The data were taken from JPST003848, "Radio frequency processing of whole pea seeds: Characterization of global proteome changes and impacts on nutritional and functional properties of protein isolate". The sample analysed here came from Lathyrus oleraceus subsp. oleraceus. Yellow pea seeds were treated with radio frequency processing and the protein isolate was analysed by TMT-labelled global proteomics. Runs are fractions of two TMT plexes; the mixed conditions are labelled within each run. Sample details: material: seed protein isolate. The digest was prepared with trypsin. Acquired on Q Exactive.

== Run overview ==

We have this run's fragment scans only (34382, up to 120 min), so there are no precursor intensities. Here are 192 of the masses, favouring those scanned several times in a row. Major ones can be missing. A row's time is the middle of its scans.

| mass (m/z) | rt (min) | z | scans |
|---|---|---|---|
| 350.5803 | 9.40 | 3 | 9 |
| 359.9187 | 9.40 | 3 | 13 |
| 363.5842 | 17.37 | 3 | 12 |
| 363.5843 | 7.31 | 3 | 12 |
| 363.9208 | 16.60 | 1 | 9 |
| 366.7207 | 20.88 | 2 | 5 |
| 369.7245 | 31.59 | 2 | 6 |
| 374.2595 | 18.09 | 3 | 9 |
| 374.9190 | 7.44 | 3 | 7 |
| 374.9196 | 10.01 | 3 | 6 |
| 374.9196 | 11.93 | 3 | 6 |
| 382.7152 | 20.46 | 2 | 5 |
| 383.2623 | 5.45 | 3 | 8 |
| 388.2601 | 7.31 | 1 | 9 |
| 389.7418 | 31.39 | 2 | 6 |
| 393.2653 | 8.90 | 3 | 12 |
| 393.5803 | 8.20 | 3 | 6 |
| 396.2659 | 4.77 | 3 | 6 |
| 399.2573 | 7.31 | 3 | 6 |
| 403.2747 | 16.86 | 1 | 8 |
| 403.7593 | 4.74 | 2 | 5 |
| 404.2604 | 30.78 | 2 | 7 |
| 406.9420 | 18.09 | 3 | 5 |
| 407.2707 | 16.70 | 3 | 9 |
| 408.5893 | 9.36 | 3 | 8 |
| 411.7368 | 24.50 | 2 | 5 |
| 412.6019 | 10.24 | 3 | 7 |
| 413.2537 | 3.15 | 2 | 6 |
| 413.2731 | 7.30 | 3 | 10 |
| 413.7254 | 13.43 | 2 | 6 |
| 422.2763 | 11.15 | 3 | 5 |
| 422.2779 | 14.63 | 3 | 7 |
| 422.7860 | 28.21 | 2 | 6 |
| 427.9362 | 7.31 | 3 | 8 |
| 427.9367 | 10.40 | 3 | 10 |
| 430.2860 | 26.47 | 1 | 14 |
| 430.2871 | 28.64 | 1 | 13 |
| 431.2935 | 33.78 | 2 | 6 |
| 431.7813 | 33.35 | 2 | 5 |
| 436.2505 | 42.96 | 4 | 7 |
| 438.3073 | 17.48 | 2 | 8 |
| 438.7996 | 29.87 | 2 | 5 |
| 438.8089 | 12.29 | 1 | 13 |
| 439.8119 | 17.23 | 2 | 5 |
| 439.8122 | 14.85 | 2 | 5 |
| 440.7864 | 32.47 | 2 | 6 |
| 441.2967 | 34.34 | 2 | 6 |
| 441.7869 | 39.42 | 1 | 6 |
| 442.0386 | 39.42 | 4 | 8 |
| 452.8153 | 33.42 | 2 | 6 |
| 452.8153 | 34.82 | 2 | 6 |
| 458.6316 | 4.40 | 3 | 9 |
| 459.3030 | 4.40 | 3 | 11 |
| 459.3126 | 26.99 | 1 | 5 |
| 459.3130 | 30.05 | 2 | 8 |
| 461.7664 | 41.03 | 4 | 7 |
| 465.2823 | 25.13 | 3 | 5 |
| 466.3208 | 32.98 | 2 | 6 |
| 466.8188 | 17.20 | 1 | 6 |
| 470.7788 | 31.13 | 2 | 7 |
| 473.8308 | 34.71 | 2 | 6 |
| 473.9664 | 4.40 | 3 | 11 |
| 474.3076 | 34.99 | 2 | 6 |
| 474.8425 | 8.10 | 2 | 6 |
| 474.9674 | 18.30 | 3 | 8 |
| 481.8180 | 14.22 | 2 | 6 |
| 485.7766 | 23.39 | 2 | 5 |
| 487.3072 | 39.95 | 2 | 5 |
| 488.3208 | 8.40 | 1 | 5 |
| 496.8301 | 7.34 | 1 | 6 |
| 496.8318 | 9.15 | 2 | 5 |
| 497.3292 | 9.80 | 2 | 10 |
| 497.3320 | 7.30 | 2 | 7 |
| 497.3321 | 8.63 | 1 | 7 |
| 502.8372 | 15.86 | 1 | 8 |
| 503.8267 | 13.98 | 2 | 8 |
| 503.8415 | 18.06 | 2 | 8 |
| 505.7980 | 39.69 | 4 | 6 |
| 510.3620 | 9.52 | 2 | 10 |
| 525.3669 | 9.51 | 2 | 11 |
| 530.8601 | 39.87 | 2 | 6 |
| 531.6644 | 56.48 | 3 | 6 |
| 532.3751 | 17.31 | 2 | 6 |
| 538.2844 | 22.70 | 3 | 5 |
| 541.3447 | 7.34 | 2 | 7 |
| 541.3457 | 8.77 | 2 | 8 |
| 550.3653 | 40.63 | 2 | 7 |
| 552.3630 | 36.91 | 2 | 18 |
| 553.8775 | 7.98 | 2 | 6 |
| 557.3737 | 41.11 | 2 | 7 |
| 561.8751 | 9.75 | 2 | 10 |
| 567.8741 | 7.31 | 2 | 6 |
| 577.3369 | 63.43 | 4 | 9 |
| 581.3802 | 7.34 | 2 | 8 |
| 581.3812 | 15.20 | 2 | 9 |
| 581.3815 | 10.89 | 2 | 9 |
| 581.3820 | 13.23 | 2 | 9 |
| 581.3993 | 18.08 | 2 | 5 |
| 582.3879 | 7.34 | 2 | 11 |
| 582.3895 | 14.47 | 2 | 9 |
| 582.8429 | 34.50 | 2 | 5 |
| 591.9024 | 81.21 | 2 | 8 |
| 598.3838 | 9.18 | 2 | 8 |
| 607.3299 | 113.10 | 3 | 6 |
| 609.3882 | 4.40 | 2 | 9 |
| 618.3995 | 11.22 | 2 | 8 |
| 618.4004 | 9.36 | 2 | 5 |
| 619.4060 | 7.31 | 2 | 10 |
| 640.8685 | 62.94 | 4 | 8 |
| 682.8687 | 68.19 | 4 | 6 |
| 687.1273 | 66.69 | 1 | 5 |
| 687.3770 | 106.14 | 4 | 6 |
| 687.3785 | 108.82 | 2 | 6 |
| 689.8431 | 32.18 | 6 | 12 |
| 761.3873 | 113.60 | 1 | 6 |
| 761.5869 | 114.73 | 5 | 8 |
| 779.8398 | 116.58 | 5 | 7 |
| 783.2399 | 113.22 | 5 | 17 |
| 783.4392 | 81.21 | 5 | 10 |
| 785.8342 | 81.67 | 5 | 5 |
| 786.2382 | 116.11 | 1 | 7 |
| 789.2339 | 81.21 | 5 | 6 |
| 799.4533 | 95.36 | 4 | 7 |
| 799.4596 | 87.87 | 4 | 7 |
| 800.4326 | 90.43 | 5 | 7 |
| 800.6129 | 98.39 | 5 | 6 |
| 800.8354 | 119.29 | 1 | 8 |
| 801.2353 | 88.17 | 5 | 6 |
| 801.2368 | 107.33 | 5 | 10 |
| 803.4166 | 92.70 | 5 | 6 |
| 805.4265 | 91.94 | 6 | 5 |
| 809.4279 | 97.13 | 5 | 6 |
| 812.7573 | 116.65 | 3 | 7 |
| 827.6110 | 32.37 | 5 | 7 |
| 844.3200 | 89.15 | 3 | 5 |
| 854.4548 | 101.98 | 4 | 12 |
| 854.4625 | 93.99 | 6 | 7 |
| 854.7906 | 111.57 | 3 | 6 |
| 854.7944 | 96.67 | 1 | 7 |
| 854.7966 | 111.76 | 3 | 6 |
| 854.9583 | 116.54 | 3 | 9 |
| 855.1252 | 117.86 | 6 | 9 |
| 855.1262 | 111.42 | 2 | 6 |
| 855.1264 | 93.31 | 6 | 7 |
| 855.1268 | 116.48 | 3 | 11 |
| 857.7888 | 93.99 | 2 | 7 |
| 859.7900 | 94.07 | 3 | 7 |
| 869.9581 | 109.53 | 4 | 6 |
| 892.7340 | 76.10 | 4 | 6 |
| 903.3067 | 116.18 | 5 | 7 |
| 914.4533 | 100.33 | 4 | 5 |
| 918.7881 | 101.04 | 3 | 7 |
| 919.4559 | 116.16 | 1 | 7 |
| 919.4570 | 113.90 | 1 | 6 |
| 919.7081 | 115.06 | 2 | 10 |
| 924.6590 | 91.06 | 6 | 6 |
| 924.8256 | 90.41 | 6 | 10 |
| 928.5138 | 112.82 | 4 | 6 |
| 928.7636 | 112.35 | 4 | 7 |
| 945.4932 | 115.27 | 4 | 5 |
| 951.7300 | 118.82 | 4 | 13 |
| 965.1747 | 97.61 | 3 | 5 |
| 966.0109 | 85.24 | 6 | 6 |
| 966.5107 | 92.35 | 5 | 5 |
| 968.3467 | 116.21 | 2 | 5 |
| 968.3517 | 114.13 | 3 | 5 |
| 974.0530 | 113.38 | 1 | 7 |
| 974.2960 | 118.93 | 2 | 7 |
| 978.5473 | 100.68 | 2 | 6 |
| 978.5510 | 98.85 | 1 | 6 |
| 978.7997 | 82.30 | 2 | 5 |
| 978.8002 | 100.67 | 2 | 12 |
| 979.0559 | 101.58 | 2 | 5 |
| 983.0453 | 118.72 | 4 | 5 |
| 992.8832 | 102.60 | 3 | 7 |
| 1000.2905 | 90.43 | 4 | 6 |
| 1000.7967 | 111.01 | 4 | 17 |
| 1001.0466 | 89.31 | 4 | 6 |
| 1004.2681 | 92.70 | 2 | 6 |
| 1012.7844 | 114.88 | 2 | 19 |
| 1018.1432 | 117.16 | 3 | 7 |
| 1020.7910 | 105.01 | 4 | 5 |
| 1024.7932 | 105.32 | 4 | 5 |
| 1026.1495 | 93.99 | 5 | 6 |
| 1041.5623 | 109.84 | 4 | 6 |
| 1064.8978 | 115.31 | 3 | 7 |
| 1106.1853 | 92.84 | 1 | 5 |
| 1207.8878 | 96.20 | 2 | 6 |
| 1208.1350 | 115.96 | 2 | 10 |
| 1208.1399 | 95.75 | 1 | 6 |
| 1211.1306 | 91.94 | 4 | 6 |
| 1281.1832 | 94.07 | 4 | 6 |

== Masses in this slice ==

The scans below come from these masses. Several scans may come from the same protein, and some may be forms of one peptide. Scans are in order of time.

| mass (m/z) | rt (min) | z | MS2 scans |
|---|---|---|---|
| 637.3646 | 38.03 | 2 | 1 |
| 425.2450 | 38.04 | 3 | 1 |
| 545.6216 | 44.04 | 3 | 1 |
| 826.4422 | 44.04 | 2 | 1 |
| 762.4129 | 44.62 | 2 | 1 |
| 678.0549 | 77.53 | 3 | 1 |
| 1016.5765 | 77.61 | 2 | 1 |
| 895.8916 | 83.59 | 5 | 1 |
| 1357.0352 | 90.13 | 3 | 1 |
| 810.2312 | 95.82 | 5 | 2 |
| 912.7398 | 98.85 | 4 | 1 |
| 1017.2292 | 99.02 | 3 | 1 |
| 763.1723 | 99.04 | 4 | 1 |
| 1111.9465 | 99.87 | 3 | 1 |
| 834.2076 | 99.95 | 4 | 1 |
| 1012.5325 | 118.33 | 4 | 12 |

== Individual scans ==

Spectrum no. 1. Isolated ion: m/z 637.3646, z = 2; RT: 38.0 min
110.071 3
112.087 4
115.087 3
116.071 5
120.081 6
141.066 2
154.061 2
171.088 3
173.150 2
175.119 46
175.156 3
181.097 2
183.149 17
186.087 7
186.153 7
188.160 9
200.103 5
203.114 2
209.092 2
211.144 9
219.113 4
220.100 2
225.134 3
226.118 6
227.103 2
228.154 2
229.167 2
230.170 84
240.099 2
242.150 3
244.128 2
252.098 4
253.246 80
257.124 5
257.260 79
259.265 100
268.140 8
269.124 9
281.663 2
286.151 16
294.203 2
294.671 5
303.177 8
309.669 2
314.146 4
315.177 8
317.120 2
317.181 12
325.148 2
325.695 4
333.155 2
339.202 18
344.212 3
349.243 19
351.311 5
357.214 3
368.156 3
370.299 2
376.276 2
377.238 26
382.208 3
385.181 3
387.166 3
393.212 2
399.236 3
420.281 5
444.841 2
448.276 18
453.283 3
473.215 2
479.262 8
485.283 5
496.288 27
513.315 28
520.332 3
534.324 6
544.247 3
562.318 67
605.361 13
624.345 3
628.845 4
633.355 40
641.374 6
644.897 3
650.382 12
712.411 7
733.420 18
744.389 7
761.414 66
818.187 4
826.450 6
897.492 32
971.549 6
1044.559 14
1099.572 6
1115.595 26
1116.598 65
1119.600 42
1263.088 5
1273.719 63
Peak annotations: 175.119 is y1+ +R | 303.177 is y2+ +Q | 513.315 is y4+ +PL | 641.374 is y5+ +Q | 712.411 is y6+ +A | 826.450 is y7+ +N | 897.492 is y8+ +A | 377.238 is b1+ +[TMT6plex]-F | 448.276 is b2+ +A | 562.318 is b3+ +N | 633.355 is b4+ +A | 761.414 is b5+ +Q | 971.549 is b7+ +PL | 286.151 is y2-NH3+ | 399.236 is y3-NH3+ | 496.288 is y4-NH3+ | 624.345 is y5-NH3+ | 744.389 is b5-NH3+ | 349.243 is a1+ | 420.281 is a2+ | 534.324 is a3+ | 605.361 is a4+ | 733.420 is a5+ | 628.845 is p-NH3++ | 1273.719 is p+ | 257.124 is internal ANA | 314.146 is internal NAQ | 339.202 is internal QPL | 385.181 is internal ANAQ | 112.087 is immonium R-NH3 | 120.081 is immonium F | 230.170 is tag ion
Possible sequences:
1. [TMT6plex]-FANAQPLQR, very high, 99%

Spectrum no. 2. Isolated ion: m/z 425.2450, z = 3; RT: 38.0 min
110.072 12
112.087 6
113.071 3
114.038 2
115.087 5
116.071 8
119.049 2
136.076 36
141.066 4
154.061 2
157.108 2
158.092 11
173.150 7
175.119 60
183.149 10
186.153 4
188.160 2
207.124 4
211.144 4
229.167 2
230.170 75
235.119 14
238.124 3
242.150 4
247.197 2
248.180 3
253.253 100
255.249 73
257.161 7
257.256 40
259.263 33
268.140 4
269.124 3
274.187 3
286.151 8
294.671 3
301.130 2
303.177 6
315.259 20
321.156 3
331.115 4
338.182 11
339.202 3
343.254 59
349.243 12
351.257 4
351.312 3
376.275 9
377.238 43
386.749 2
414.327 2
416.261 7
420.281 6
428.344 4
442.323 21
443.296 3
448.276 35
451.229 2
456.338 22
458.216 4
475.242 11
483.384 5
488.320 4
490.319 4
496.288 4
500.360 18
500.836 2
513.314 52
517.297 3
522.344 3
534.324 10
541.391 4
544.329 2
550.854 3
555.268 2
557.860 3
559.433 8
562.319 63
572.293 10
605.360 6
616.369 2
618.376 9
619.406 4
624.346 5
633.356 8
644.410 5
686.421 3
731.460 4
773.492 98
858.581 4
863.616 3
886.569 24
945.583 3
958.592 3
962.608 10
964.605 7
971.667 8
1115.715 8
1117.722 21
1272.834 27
The same neutral mass as scan 1, at another charge and at about the same time. The peaks in common include scan 1's b1+, b2+, b3+, b4+, y1+, y2+ and y4+.
Peak annotations: 175.119 is y1+ +R | 303.177 is y2+ +Q | 416.261 is y3+ +L | 513.314 is y4+ +P | 257.161 is y4++ | 377.238 is b1+ +[TMT6plex]-F | 448.276 is b2+ +A | 562.319 is b3+ +N | 633.356 is b4+ +A | 157.108 is y1-H2O+ | 158.092 is y1-NH3+ | 286.151 is y2-NH3+ | 496.288 is y4-NH3+ | 624.346 is y5-NH3+ | 349.243 is a1+ | 420.281 is a2+ | 534.324 is a3+ | 605.360 is a4+ | 339.202 is internal QPL | 112.087 is immonium R-NH3 | 230.170 is tag ion
Possible sequences:
1. [TMT6plex]-FANAQPLQR, very high, 99%

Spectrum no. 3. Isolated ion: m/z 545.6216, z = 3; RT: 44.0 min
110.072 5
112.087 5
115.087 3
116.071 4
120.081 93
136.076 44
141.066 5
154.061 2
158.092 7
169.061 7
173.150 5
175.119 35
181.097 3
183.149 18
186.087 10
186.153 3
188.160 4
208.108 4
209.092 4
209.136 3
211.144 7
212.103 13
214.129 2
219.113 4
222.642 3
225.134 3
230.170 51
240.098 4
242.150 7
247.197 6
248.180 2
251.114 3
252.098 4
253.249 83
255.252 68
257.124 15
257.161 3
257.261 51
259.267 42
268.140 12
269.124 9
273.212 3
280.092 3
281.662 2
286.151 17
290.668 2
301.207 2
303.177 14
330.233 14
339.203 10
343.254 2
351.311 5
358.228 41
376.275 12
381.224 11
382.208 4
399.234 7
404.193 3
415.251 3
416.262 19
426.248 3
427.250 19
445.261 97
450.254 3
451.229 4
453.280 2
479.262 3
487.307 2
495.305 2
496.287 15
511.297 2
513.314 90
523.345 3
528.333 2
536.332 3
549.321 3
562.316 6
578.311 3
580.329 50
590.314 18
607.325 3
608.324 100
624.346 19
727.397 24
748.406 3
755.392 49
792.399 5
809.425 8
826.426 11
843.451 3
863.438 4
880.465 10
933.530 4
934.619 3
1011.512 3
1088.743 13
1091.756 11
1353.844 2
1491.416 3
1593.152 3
Relative to scan 1, this peptide measures about 361.13 Da heavier. Shared peaks include that scan's y1+, y2+ and y4+.
Peak annotations: 175.119 is y1+ +R | 303.177 is y2+ +Q | 416.262 is y3+ +L | 513.314 is y4+ +P | 257.161 is y4++ | 624.346 is y5+ +Q[Ammonia-loss] | 809.425 is y7+ +NA | 880.465 is y8+ +A | 358.228 is b1+ +[TMT6plex]-Q | 445.261 is b2+ +S | 608.324 is b3+ +Y | 755.392 is b4+ +F | 826.426 is b5+ +A | 1011.512 is b7+ +NA | 158.092 is y1-NH3+ | 286.151 is y2-NH3+ | 399.234 is y3-NH3+ | 495.305 is y4-H2O+ | 496.287 is y4-NH3+ | 607.325 is y5-NH3+ | 792.399 is y7-NH3+ | 863.438 is y8-NH3+ | 427.250 is b2-H2O+ | 590.314 is b3-H2O+ | 330.233 is a1+ | 580.329 is a3+ | 727.397 is a4+ | 181.097 is internal Q[Ammonia-loss]P-CO | 183.149 is internal PL-CO | 186.087 is internal AN | 209.092 is internal Q[Ammonia-loss]P | 211.144 is internal PL | 219.113 is internal FA | 242.150 is internal LQ | 257.124 is internal ANA | 339.203 is internal PLQ | 404.193 is internal FANA | 112.087 is immonium R-NH3 | 120.081 is immonium F | 136.076 is immonium Y | 230.170 is tag ion
Possible sequences:
1. [TMT6plex]-QSYFANAQ[Ammonia-loss]PLQR, moderate, 70%
2. something unlisted, very low, 30%

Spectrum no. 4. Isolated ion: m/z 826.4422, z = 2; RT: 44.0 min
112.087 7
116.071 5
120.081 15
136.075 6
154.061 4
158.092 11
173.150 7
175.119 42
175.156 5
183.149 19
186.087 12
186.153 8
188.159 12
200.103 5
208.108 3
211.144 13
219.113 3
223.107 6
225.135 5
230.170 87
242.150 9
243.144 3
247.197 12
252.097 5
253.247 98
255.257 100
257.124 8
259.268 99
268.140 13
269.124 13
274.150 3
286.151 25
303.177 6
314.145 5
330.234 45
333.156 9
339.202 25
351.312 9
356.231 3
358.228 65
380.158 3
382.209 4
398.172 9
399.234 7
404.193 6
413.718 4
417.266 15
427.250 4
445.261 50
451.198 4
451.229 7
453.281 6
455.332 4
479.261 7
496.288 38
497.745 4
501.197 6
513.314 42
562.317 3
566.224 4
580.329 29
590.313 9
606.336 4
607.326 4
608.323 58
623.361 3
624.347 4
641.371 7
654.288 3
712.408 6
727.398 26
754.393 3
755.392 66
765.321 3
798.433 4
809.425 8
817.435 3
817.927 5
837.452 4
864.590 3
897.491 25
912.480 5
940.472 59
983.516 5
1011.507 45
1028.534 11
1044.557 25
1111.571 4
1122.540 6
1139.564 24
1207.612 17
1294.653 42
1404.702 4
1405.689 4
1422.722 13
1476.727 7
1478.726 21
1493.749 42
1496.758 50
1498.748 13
Compared with scan 1, this peptide measures about 378.16 Da heavier. The peaks in common include scan 1's y1+, y2+, y4+, y5+, y6+ and y8+. Moved by the same mass: scan 1's b1+ to 755.392 (b4+ here), b3+ to 940.472 (b6+ here), b4+ to 1011.507 (b7+ here), b5+ to 1139.564 (b8+ here).
Peak annotations: 175.119 is y1+ +R | 303.177 is y2+ +Q | 513.314 is y4+ +PL | 641.371 is y5+ +Q | 712.408 is y6+ +A | 897.491 is y8+ +AN | 1044.557 is y9+ +F | 1207.612 is y10+ +Y | 1294.653 is y11+ +S | 358.228 is b1+ +[TMT6plex]-Q | 445.261 is b2+ +S | 608.323 is b3+ +Y | 755.392 is b4+ +F | 940.472 is b6+ +AN | 1011.507 is b7+ +A | 1139.564 is b8+ +Q | 158.092 is y1-NH3+ | 286.151 is y2-NH3+ | 399.234 is y3-NH3+ | 496.288 is y4-NH3+ | 624.347 is y5-NH3+ | 809.425 is y7-NH3+ | 427.250 is b2-H2O+ | 590.313 is b3-H2O+ | 1122.540 is b8-NH3+ | 330.234 is a1+ | 417.266 is a2+ | 580.329 is a3+ | 727.398 is a4+ | 912.480 is a6+ | 983.516 is a7+ | 1111.571 is a8+ | 817.435 is p-H2O++ | 817.927 is p-NH3++ | 183.149 is internal PL-CO | 186.087 is internal AN | 200.103 is internal AQ | 211.144 is internal PL | 219.113 is internal FA | 242.150 is internal LQ | 257.124 is internal ANA | 314.145 is internal NAQ | 333.156 is internal FAN | 339.202 is internal QPL | 380.158 is internal SYF-H2O | 398.172 is internal SYF | 404.193 is internal FANA | 112.087 is immonium R-NH3 | 120.081 is immonium F | 136.075 is immonium Y | 230.170 is tag ion
Possible sequences:
1. [TMT6plex]-QSYFANAQPLQR, very high, 99%

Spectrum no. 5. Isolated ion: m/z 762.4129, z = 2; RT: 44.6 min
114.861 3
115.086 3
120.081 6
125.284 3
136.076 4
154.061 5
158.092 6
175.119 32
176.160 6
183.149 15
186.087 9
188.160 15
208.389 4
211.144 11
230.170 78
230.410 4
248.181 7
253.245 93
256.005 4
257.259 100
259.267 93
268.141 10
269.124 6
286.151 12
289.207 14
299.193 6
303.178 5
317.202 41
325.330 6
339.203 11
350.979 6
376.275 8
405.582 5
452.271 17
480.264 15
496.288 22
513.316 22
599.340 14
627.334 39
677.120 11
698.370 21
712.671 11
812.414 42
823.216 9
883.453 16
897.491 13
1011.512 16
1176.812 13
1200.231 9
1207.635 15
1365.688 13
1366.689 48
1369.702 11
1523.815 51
Compared with scan 4, this peptide measures about 128.06 Da lighter. Shared peaks include that scan's y1+, y2+, y4+ and y8+. Moved by the same mass: scan 4's b2+ to 317.202 (b1+ here), b3+ to 480.264 (b2+ here), b4+ to 627.334 (b3+ here), b6+ to 812.414 (b5+ here), b7+ to 883.453 (b6+ here).
Peak annotations: 175.119 is y1+ +R | 303.178 is y2+ +Q | 513.316 is y4+ +PL | 897.491 is y8+ | 317.202 is b1+ +[TMT6plex]-S | 480.264 is b2+ +Y | 627.334 is b3+ +F | 698.370 is b4+ +A | 812.414 is b5+ +N | 883.453 is b6+ +A | 1011.512 is b7+ +Q | 158.092 is y1-NH3+ | 286.151 is y2-NH3+ | 496.288 is y4-NH3+ | 289.207 is a1+ | 452.271 is a2+ | 599.340 is a3+ | 1523.815 is p+ | 339.203 is internal QPL | 120.081 is immonium F | 136.076 is immonium Y | 230.170 is tag ion
Possible sequences:
1. [TMT6plex]-SYFANAQPLQR, very high, 99%

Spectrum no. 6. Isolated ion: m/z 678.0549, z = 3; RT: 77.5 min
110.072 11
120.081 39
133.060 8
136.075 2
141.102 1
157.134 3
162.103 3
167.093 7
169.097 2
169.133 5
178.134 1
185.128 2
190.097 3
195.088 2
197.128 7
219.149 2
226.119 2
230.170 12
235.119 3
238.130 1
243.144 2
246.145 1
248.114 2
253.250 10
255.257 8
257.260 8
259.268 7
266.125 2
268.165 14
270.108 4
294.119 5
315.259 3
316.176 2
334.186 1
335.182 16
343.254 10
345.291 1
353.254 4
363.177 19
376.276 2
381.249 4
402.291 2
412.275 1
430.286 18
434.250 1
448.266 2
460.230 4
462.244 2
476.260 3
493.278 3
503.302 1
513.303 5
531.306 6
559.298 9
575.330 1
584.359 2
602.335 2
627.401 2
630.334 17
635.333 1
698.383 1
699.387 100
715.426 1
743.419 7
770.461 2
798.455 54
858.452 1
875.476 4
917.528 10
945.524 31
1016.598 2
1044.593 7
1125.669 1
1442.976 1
Peak annotations: 133.060 is y1+ +N | 246.145 is y2+ +I | 513.303 is y5+ +PVA | 875.476 is y9+ | 343.254 is b1+ +[TMT6plex]-L | 430.286 is b2+ +S | 584.359 is b4+ +PG | 699.387 is b5+ +D | 798.455 is b6+ +V | 945.524 is b7+ +F | 1044.593 is b8+ +V | 858.452 is y9-NH3+ | 412.275 is b2-H2O+ | 315.259 is a1+ | 402.291 is a2+ | 770.461 is a6+ | 917.528 is a7+ | 1016.598 is a8+ | 141.102 is internal PA-CO | 157.134 is internal AI-CO | 167.093 is internal GH-CO | 169.097 is internal PA | 169.133 is internal PV-CO | 185.128 is internal AI | 195.088 is internal GH | 197.128 is internal PV | 226.119 is internal PAG | 235.119 is internal HP | 266.125 is internal AGH | 268.165 is internal PVA | 270.108 is internal PGD | 334.186 is internal HPV | 363.177 is internal PAGH | 381.249 is internal VIPA | 460.230 is internal PAGHP | 559.298 is internal PAGHPV | 110.072 is immonium H | 120.081 is immonium F | 230.170 is tag ion
Possible sequences:
1. [TMT6plex]-LSPGDVFVIPAGHPVAIN, very high, 99%

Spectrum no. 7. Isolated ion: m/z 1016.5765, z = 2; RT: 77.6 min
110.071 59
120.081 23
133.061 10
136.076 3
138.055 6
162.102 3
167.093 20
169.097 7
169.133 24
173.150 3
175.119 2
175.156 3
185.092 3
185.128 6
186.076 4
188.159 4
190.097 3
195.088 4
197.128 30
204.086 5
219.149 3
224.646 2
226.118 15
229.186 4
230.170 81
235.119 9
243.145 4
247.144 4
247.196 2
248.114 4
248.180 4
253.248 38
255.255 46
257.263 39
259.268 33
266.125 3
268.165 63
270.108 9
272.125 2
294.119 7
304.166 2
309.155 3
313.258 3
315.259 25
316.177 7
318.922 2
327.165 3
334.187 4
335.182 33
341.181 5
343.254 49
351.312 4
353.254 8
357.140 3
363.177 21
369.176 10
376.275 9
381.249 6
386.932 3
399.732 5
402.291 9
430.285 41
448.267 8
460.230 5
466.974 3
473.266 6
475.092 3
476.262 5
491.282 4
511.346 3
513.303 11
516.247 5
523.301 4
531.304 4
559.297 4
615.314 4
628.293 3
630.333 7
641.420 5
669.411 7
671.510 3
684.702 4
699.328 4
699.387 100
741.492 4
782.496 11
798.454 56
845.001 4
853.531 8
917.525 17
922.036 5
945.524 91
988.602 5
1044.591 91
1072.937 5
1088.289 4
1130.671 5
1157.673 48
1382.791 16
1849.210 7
Same neutral mass as scan 6, in a different charge state and at about the same time. Recurring here: scan 6's b1+, b2+, b5+, b6+, b7+, b8+, y1+ and y5+.
Peak annotations: 133.061 is y1+ +N | 513.303 is y5+ | 343.254 is b1+ +[TMT6plex]-L | 430.285 is b2+ +S | 699.387 is b5+ +PGD | 798.454 is b6+ +V | 945.524 is b7+ +F | 1044.591 is b8+ +V | 1157.673 is b9+ +I | 1382.791 is b12+ +PAG | 315.259 is a1+ | 402.291 is a2+ | 917.525 is a7+ | 167.093 is internal GH-CO | 169.097 is internal PA | 169.133 is internal PV-CO | 185.092 is internal SP | 185.128 is internal AI | 195.088 is internal GH | 197.128 is internal PV | 219.149 is internal VF-CO | 226.118 is internal PAG | 235.119 is internal HP | 247.144 is internal VF | 266.125 is internal AGH | 268.165 is internal PVA | 270.108 is internal PGD | 272.125 is internal GDV | 334.187 is internal HPV | 357.140 is internal SPGD | 363.177 is internal PAGH | 369.176 is internal PGDV | 381.249 is internal VIPA | 460.230 is internal PAGHP | 516.247 is internal PGDVF | 559.297 is internal PAGHPV | 615.314 is internal PGDVFV | 110.071 is immonium H | 120.081 is immonium F | 230.170 is tag ion
Possible sequences:
1. [TMT6plex]-LSPGDVFVIPAGHPVAIN, very high, 99%

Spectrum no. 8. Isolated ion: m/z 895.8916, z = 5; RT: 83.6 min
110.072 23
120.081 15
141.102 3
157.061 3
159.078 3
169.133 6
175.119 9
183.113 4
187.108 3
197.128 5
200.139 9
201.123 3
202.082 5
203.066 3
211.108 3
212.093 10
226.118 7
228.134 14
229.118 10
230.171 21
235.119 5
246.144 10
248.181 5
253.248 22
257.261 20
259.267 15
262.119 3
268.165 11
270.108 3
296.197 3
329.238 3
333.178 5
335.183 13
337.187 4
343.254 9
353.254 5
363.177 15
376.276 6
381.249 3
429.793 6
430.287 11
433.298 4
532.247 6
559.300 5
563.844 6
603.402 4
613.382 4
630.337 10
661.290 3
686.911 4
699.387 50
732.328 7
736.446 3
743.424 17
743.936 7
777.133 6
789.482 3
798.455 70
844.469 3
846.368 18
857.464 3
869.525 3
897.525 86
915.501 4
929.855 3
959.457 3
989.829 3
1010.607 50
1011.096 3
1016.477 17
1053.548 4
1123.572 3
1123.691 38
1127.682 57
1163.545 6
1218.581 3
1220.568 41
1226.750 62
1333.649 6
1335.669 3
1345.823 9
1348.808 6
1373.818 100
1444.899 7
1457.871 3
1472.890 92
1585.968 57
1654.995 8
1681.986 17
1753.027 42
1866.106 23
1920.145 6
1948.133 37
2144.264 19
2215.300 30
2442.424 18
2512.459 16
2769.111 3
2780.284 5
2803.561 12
Peak annotations: 175.119 is y1+ +R | 532.247 is y4+ +NNE | 661.290 is y5+ +E | 732.328 is y6+ +A | 846.368 is y7+ +N | 959.457 is y8+ +I | 1016.477 is y9+ +G | 1163.545 is y10+ +F | 1220.568 is y11+ +G | 1333.649 is y12+ +I | 429.793 is b4++ | 1127.682 is b7+ +PGD | 1226.750 is b8+ +V | 1373.818 is b9+ +F | 1472.890 is b10+ +V | 1585.968 is b11+ +I | 1948.133 is b15+ | 2144.264 is b17+ +PV | 2215.300 is b18+ +A | 2442.424 is b20+ +IN | 897.525 is b14-NH3++ | 1345.823 is a9+ | 1444.899 is a10+ | 1920.145 is a15+ | 159.078 is internal AS | 169.133 is internal PV-CO | 183.113 is internal LS-H2O | 197.128 is internal PV | 200.139 is internal IN-CO | 201.123 is internal LS | 203.066 is internal SD | 226.118 is internal PAG | 228.134 is internal IN | 229.118 is internal DL | 235.119 is internal HP | 262.119 is internal GFG | 268.165 is internal PVA | 270.108 is internal PGD | 363.177 is internal PAGH | 381.249 is internal VIPA | 559.300 is internal PAGHPV | 110.072 is immonium H | 120.081 is immonium F | 230.171 is tag ion
Possible sequences:
1. [TMT6plex]-AK[TMT6plex]LSPGDVFVIPAGHPVAINASSDLNLIGFGINAENNER, very high, 99%

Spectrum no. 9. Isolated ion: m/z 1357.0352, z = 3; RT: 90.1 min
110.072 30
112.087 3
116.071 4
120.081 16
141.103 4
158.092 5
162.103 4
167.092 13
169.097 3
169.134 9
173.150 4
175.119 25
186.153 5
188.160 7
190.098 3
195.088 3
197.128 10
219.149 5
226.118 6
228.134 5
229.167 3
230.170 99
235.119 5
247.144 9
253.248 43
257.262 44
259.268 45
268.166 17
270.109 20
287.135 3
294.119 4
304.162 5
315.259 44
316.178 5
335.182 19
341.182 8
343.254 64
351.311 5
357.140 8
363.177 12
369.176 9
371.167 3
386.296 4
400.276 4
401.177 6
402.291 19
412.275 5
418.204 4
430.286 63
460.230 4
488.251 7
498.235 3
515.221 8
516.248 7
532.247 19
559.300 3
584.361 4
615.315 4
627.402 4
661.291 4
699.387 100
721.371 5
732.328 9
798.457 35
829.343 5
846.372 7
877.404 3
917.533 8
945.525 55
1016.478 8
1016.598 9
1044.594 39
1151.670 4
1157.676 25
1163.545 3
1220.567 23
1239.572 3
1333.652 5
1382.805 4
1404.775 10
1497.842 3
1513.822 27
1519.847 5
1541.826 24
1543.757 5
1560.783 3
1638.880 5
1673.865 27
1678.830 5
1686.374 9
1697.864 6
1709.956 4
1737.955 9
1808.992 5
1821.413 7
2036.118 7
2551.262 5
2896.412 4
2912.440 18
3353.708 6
Peak annotations: nothing assigned
Possible sequences: unassigned

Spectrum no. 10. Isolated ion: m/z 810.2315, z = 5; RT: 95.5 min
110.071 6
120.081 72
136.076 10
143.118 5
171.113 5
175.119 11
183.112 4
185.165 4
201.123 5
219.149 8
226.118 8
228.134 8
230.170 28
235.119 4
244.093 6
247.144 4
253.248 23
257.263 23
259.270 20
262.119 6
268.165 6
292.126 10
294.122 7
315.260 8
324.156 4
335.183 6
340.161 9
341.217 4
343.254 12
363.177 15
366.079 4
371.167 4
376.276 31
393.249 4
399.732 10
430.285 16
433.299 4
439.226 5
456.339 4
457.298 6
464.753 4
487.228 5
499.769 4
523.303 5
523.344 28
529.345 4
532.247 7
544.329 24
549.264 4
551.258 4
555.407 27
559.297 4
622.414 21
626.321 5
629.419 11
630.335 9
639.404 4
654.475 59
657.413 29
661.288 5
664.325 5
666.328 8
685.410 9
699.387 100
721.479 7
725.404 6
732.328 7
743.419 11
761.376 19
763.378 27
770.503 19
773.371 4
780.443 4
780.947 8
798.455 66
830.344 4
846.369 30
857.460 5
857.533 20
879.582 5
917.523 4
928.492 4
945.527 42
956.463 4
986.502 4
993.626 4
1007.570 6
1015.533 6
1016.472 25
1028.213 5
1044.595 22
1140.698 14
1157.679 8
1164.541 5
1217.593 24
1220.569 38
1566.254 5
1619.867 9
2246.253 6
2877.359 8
Against scan 8, this peptide measures about 428.30 Da lighter. Recurring here: that scan's y1+, y4+, y5+, y6+, y7+, y9+ and y11+. Shifted by that mass: that scan's b7+ to 699.387 (b5+ here), b8+ to 798.455 (b6+ here), b9+ to 945.527 (b7+ here), b10+ to 1044.595 (b8+ here), b11+ to 1157.679 (b9+ here).
Peak annotations: 175.119 is y1+ +R | 532.247 is y4+ +NNE | 661.288 is y5+ +E | 732.328 is y6+ +A | 846.369 is y7+ +N | 1016.472 is y9+ +GI | 1220.569 is y11+ +GF | 343.254 is b1+ +[TMT6plex]-L | 430.285 is b2+ +S | 699.387 is b5+ +PGD | 798.455 is b6+ +V | 945.527 is b7+ +F | 1044.595 is b8+ +V | 1157.679 is b9+ +I | 1007.570 is b18++ | 780.443 is b6-H2O+ | 315.260 is a1+ | 917.523 is a7+ | 226.118 is internal PAG | 262.119 is internal GFG | 268.165 is internal PVA | 341.217 is internal LNL | 363.177 is internal PAGH | 559.297 is internal PAGHPV | 110.071 is immonium H | 120.081 is immonium F | 230.170 is tag ion
Possible sequences:
1. [TMT6plex]-LSPGDVFVIPAGHPVAINASSDLNLIGFGINAENNER, high, 90%

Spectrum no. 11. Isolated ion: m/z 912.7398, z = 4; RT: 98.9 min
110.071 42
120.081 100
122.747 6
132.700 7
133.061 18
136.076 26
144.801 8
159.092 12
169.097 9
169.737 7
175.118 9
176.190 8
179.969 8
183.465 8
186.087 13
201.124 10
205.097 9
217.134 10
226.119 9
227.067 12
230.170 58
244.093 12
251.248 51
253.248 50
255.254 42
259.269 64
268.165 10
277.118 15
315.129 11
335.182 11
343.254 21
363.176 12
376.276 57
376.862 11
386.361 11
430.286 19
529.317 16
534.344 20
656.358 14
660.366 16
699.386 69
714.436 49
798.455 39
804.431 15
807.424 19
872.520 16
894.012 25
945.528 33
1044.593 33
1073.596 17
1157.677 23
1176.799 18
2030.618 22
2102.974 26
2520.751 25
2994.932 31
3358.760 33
Against scan 10, the neutral mass is about 399.19 Da lighter. The peaks in common include that scan's b1+, b2+, b5+, b6+, b7+, b8+ and b9+. Moved by the same mass: scan 10's y4+ to 133.061 (y1+ here).
Peak annotations: 133.061 is y1+ +N | 343.254 is b1+ +[TMT6plex]-L | 430.286 is b2+ +S | 699.386 is b5+ +PGD | 798.455 is b6+ +V | 945.528 is b7+ +F | 1044.593 is b8+ +V | 1157.677 is b9+ +I | 894.012 is b16++ | 244.093 is y2-H2O+ | 315.129 is y3-H2O+ | 226.119 is internal PAG | 268.165 is internal PVA | 363.176 is internal PAGH | 110.071 is immonium H | 120.081 is immonium F | 230.170 is tag ion
Possible sequences:
1. [TMT6plex]-LSPGDVFVIPAGHPVAINASSDLNLIGFGINAEN, high, 90%

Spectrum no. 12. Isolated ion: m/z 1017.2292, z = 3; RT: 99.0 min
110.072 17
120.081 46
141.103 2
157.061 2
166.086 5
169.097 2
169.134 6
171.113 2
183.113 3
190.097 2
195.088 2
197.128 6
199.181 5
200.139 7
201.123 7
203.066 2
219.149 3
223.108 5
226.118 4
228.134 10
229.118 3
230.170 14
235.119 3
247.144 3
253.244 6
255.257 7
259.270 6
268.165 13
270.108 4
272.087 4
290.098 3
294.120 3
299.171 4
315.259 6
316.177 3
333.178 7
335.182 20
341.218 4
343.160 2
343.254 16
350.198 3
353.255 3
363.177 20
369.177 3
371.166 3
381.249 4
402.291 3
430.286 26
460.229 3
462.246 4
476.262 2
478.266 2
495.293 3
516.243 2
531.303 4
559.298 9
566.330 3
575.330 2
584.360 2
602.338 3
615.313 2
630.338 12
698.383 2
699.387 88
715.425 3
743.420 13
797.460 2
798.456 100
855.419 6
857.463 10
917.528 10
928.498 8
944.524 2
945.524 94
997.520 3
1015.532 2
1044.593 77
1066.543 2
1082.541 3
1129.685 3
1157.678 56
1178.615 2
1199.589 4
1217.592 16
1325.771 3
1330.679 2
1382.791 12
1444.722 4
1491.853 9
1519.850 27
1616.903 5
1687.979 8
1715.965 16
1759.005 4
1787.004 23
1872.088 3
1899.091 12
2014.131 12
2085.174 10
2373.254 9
Relative to scan 11, the neutral mass is about 598.26 Da lighter. Shared peaks include scan 11's b1+, b2+, b5+, b6+, b7+, b8+ and b9+.
Peak annotations: 166.086 is y1+ +F | 223.108 is y2+ +G | 343.254 is b1+ +[TMT6plex]-L | 430.286 is b2+ +S | 584.360 is b4+ +PG | 699.387 is b5+ +D | 798.456 is b6+ +V | 945.524 is b7+ +F | 1044.593 is b8+ +V | 1157.678 is b9+ +I | 1325.771 is b11+ +PA | 1382.791 is b12+ +G | 1519.850 is b13+ +H | 1616.903 is b14+ +P | 1715.965 is b15+ +V | 1787.004 is b16+ +A | 2014.131 is b18+ +IN | 2085.174 is b19+ +A | 315.259 is a1+ | 402.291 is a2+ | 917.528 is a7+ | 1129.685 is a9+ | 1491.853 is a13+ | 1687.979 is a15+ | 1759.005 is a16+ | 141.103 is internal PA-CO | 169.097 is internal PA | 169.134 is internal PV-CO | 171.113 is internal VA | 195.088 is internal GH | 197.128 is internal PV | 200.139 is internal IN-CO | 201.123 is internal DL-CO | 203.066 is internal SD | 219.149 is internal VF-CO | 226.118 is internal PAG | 228.134 is internal IN | 229.118 is internal DL | 235.119 is internal HP | 247.144 is internal VF | 268.165 is internal PVA | 270.108 is internal PGD | 272.087 is internal SSD-H2O | 290.098 is internal SSD | 299.171 is internal AIN | 341.218 is internal LNL | 343.160 is internal DLN | 363.177 is internal PAGH | 369.177 is internal PGDV | 381.249 is internal VIPA | 460.229 is internal PAGHP | 495.293 is internal PVAIN | 516.243 is internal PGDVF | 559.298 is internal PAGHPV | 566.330 is internal PVAINA | 615.313 is internal PGDVFV | 110.072 is immonium H | 120.081 is immonium F | 230.170 is tag ion
Possible sequences:
1. [TMT6plex]-LSPGDVFVIPAGHPVAINASSDLNLIGF, very high, 99%

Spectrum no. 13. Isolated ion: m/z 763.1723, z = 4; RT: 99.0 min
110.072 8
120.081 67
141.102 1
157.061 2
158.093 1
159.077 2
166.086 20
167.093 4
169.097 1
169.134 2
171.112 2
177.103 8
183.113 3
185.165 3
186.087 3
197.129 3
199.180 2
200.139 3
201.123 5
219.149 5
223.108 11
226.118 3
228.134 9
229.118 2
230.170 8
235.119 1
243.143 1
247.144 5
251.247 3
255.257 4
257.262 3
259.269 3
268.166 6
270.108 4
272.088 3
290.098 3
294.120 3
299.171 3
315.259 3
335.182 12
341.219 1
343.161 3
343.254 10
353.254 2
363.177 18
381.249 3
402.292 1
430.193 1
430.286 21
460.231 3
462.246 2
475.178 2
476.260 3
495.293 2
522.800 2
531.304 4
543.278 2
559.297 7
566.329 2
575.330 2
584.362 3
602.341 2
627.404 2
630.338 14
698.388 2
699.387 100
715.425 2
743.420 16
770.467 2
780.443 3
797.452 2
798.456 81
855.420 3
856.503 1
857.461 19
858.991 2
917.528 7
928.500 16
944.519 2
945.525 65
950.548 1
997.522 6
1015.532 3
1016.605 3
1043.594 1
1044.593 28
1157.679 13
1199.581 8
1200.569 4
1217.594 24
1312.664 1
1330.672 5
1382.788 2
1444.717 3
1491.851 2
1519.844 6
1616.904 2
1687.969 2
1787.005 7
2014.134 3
The same neutral mass as scan 12, in a different charge state and at about the same time. Shared peaks include that scan's b9+, b12+, b13+, b14+, b16+, b18+, y1+ and y2+.
Peak annotations: 166.086 is y1+ +F | 223.108 is y2+ +G | 343.254 is b1+ +[TMT6plex]-L | 430.286 is b2+ +S | 584.362 is b4+ +PG | 699.387 is b5+ +D | 798.456 is b6+ +V | 945.525 is b7+ +F | 1044.593 is b8+ +V | 1157.679 is b9+ +I | 1382.788 is b12+ +PAG | 1519.844 is b13+ +H | 1616.904 is b14+ +P | 1787.005 is b16+ +VA | 950.548 is b17++ +I | 2014.134 is b18+ +N | 780.443 is b6-H2O+ | 315.259 is a1+ | 402.292 is a2+ | 770.467 is a6+ | 917.528 is a7+ | 1491.851 is a13+ | 141.102 is internal PA-CO | 158.093 is internal NA-CO | 159.077 is internal AS | 169.097 is internal PA | 169.134 is internal PV-CO | 171.112 is internal VA | 186.087 is internal NA | 197.129 is internal PV | 200.139 is internal IN-CO | 201.123 is internal DL-CO | 219.149 is internal VF-CO | 226.118 is internal PAG | 228.134 is internal IN | 229.118 is internal DL | 235.119 is internal HP | 247.144 is internal VF | 268.166 is internal PVA | 270.108 is internal PGD | 272.088 is internal SSD-H2O | 290.098 is internal SSD | 299.171 is internal AIN | 341.219 is internal LNL | 343.161 is internal DLN | 363.177 is internal PAGH | 381.249 is internal VIPA | 430.193 is internal SDLN | 460.231 is internal PAGHP | 495.293 is internal PVAIN | 559.297 is internal PAGHPV | 566.329 is internal PVAINA | 110.072 is immonium H | 120.081 is immonium F | 230.170 is tag ion
Possible sequences:
1. [TMT6plex]-LSPGDVFVIPAGHPVAINASSDLNLIGF, very high, 99%

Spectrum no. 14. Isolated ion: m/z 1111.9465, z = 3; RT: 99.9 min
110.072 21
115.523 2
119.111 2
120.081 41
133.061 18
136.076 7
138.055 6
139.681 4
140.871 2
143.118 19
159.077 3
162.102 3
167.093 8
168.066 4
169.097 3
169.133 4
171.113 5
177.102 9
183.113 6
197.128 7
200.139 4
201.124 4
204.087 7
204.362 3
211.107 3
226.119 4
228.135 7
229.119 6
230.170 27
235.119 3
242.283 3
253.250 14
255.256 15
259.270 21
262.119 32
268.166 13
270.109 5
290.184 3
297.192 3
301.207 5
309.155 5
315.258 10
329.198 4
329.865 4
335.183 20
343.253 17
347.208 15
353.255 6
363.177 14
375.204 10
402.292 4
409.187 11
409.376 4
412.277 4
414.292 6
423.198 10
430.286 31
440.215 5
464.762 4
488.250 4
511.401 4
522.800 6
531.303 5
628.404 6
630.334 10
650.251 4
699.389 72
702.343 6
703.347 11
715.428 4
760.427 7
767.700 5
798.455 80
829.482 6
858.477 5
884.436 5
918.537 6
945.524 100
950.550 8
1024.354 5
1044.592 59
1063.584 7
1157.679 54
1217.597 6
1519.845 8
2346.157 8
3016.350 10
Against scan 12, the neutral mass is about 284.15 Da heavier. Recurring here: scan 12's b1+, b2+, b5+, b6+, b7+, b8+, b9+ and b13+.
Peak annotations: 133.061 is y1+ +N | 343.253 is b1+ +[TMT6plex]-L | 430.286 is b2+ +S | 699.389 is b5+ +PGD | 798.455 is b6+ +V | 945.524 is b7+ +F | 1044.592 is b8+ +V | 1157.679 is b9+ +I | 1519.845 is b13+ | 760.427 is b13++ | 950.550 is b17++ | 228.135 is y2-H2O+ | 229.119 is y2-NH3+ | 412.277 is b2-H2O+ | 315.258 is a1+ | 402.292 is a2+ | 143.118 is internal VA-CO | 159.077 is internal AS | 169.097 is internal PA | 169.133 is internal PV-CO | 171.113 is internal VA | 197.128 is internal PV | 226.119 is internal PAG | 235.119 is internal HP | 262.119 is internal GFG | 268.166 is internal PVA | 270.109 is internal PGD | 363.177 is internal PAGH | 375.204 is internal IGFG | 110.072 is immonium H | 120.081 is immonium F | 230.170 is tag ion
Possible sequences:
1. [TMT6plex]-LSPGDVFVIPAGHPVAINASSDLNLIGFGIN, high, 90%

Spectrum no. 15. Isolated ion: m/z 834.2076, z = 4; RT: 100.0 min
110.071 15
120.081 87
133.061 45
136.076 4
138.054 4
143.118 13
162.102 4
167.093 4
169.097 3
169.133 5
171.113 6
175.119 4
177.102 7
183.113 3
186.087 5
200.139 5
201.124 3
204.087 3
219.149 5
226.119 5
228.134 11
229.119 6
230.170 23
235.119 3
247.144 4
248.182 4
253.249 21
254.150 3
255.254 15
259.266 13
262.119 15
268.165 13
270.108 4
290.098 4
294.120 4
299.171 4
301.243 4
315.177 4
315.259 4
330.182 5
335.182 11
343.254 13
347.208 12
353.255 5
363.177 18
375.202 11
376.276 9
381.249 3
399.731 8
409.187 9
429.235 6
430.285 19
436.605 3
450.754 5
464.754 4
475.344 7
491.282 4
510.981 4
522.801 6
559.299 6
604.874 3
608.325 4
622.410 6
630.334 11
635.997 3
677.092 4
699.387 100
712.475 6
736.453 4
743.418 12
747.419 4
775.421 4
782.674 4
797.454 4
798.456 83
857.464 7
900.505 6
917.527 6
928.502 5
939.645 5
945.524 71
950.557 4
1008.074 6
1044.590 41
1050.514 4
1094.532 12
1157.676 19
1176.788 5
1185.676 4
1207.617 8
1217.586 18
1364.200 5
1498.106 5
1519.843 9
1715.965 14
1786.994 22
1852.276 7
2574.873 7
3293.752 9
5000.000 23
Same neutral mass as scan 14, in a different charge state and at about the same time. Recurring here: that scan's b2+, b5+, b6+, b7+, b8+, b9+, b13+ and y1+.
Peak annotations: 133.061 is y1+ +N | 343.254 is b1+ +[TMT6plex]-L | 430.285 is b2+ +S | 699.387 is b5+ +PGD | 798.456 is b6+ +V | 945.524 is b7+ +F | 1044.590 is b8+ +V | 1157.676 is b9+ +I | 1519.843 is b13+ | 1715.965 is b15+ +PV | 1786.994 is b16+ +A | 228.134 is y2-H2O+ | 229.119 is y2-NH3+ | 315.259 is a1+ | 917.527 is a7+ | 143.118 is internal VA-CO | 169.097 is internal PA | 171.113 is internal VA | 186.087 is internal NA | 219.149 is internal VF-CO | 226.119 is internal PAG | 235.119 is internal HP | 247.144 is internal VF | 262.119 is internal GFG | 268.165 is internal PVA | 270.108 is internal PGD | 290.098 is internal SSD | 299.171 is internal AIN | 363.177 is internal PAGH | 375.202 is internal IGFG | 381.249 is internal VIPA | 559.299 is internal PAGHPV | 110.071 is immonium H | 120.081 is immonium F | 230.170 is tag ion
Possible sequences:
1. [TMT6plex]-LSPGDVFVIPAGHPVAINASSDLNLIGFGIN, high, 90%

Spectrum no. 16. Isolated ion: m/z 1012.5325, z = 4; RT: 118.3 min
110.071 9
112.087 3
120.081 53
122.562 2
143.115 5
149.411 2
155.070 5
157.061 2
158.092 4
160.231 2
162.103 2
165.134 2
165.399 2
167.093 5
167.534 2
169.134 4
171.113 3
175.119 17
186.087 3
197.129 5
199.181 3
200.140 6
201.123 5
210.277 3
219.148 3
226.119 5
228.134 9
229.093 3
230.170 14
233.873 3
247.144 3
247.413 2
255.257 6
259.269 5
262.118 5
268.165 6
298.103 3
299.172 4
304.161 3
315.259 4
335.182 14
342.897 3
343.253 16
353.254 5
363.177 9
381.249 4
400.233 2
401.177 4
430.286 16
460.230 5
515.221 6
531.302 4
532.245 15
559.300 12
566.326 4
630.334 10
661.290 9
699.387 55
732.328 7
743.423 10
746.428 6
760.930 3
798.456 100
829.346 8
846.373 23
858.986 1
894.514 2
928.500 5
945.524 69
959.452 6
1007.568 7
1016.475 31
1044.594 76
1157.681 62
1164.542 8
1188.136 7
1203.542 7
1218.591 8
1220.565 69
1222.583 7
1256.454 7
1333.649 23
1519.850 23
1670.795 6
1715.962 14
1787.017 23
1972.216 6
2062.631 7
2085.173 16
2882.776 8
Same neutral mass as scan 10, in a different charge state, but 23 min later. Recurring here: scan 10's b18++, y1+, y4+, y5+, y6+, y7+, y9+ and y11+.
Peak annotations: 175.119 is y1+ +R | 304.161 is y2+ +E | 532.245 is y4+ +NN | 661.290 is y5+ +E | 732.328 is y6+ +A | 846.373 is y7+ +N | 959.452 is y8+ +I | 1016.475 is y9+ +G | 1220.565 is y11+ +GF | 1333.649 is y12+ +I | 343.253 is b1+ +[TMT6plex]-L | 430.286 is b2+ +S | 699.387 is b5+ +PGD | 798.456 is b6+ +V | 945.524 is b7+ +F | 1044.594 is b8+ +V | 1157.681 is b9+ +I | 1519.850 is b13+ | 1715.962 is b15+ +PV | 1787.017 is b16+ +A | 1007.568 is b18++ +IN | 2085.173 is b19+ +A | 158.092 is y1-NH3+ | 401.177 is y3-NH3+ | 515.221 is y4-NH3+ | 829.346 is y7-NH3+ | 1203.542 is y11-NH3+ | 315.259 is a1+ | 169.134 is internal PV-CO | 171.113 is internal VA | 186.087 is internal NA | 197.129 is internal PV | 200.140 is internal IN-CO | 219.148 is internal VF-CO | 226.119 is internal PAG | 228.134 is internal IN | 229.093 is internal NN | 247.144 is internal VF | 262.118 is internal GFG | 268.165 is internal PVA | 299.172 is internal AIN | 363.177 is internal PAGH | 381.249 is internal VIPA | 460.230 is internal PAGHP | 559.300 is internal PAGHPV | 566.326 is internal PVAINA | 110.071 is immonium H | 112.087 is immonium R-NH3 | 120.081 is immonium F | 230.170 is tag ion
Possible sequences:
1. [TMT6plex]-LSPGDVFVIPAGHPVAINASSDLNLIGFGINAENNER, very high, 99%

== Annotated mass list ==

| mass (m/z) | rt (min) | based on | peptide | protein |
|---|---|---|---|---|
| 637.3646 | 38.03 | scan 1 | [TMT6plex]-FANAQPLQR | vc-2 |
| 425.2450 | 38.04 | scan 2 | [TMT6plex]-FANAQPLQR | vc-2 |
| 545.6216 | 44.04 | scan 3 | [TMT6plex]-QSYFANAQ[Ammonia-loss]PLQR (uncertain) | vc-2, if the peptide is right |
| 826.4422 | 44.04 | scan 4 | [TMT6plex]-QSYFANAQPLQR | vc-2 |
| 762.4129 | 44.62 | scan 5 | [TMT6plex]-SYFANAQPLQR | vc-2 |
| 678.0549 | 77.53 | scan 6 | [TMT6plex]-LSPGDVFVIPAGHPVAIN | vc-2 |
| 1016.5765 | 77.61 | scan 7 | [TMT6plex]-LSPGDVFVIPAGHPVAIN | vc-2 |
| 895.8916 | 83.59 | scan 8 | [TMT6plex]-AK[TMT6plex]LSPGDVFVIPAGHPVAINASSDLNLIGFGINAENNER | vc-2 |
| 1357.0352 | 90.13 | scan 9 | no label | - |
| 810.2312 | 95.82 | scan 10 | [TMT6plex]-LSPGDVFVIPAGHPVAINASSDLNLIGFGINAENNER | vc-2 |
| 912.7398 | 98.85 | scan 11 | [TMT6plex]-LSPGDVFVIPAGHPVAINASSDLNLIGFGINAEN | vc-2 |
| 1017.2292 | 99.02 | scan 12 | [TMT6plex]-LSPGDVFVIPAGHPVAINASSDLNLIGF | vc-2 |
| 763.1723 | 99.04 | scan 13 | [TMT6plex]-LSPGDVFVIPAGHPVAINASSDLNLIGF | vc-2 |
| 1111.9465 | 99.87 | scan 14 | [TMT6plex]-LSPGDVFVIPAGHPVAINASSDLNLIGFGIN | vc-2 |
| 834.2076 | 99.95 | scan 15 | [TMT6plex]-LSPGDVFVIPAGHPVAINASSDLNLIGFGIN | vc-2 |
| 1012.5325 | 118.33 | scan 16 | [TMT6plex]-LSPGDVFVIPAGHPVAINASSDLNLIGFGINAENNER | vc-2 |

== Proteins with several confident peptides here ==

- Scans 1, 2, 4, 5, 6, 7, 8, 10, 11, 12, 13, 14, 15 and 16: 9 peptides of Vicilin 47k (vc-2, D3VNE0). These scans cover residues 352-390 and 429-440 of its 441 residues. Scan 3 may belong here too.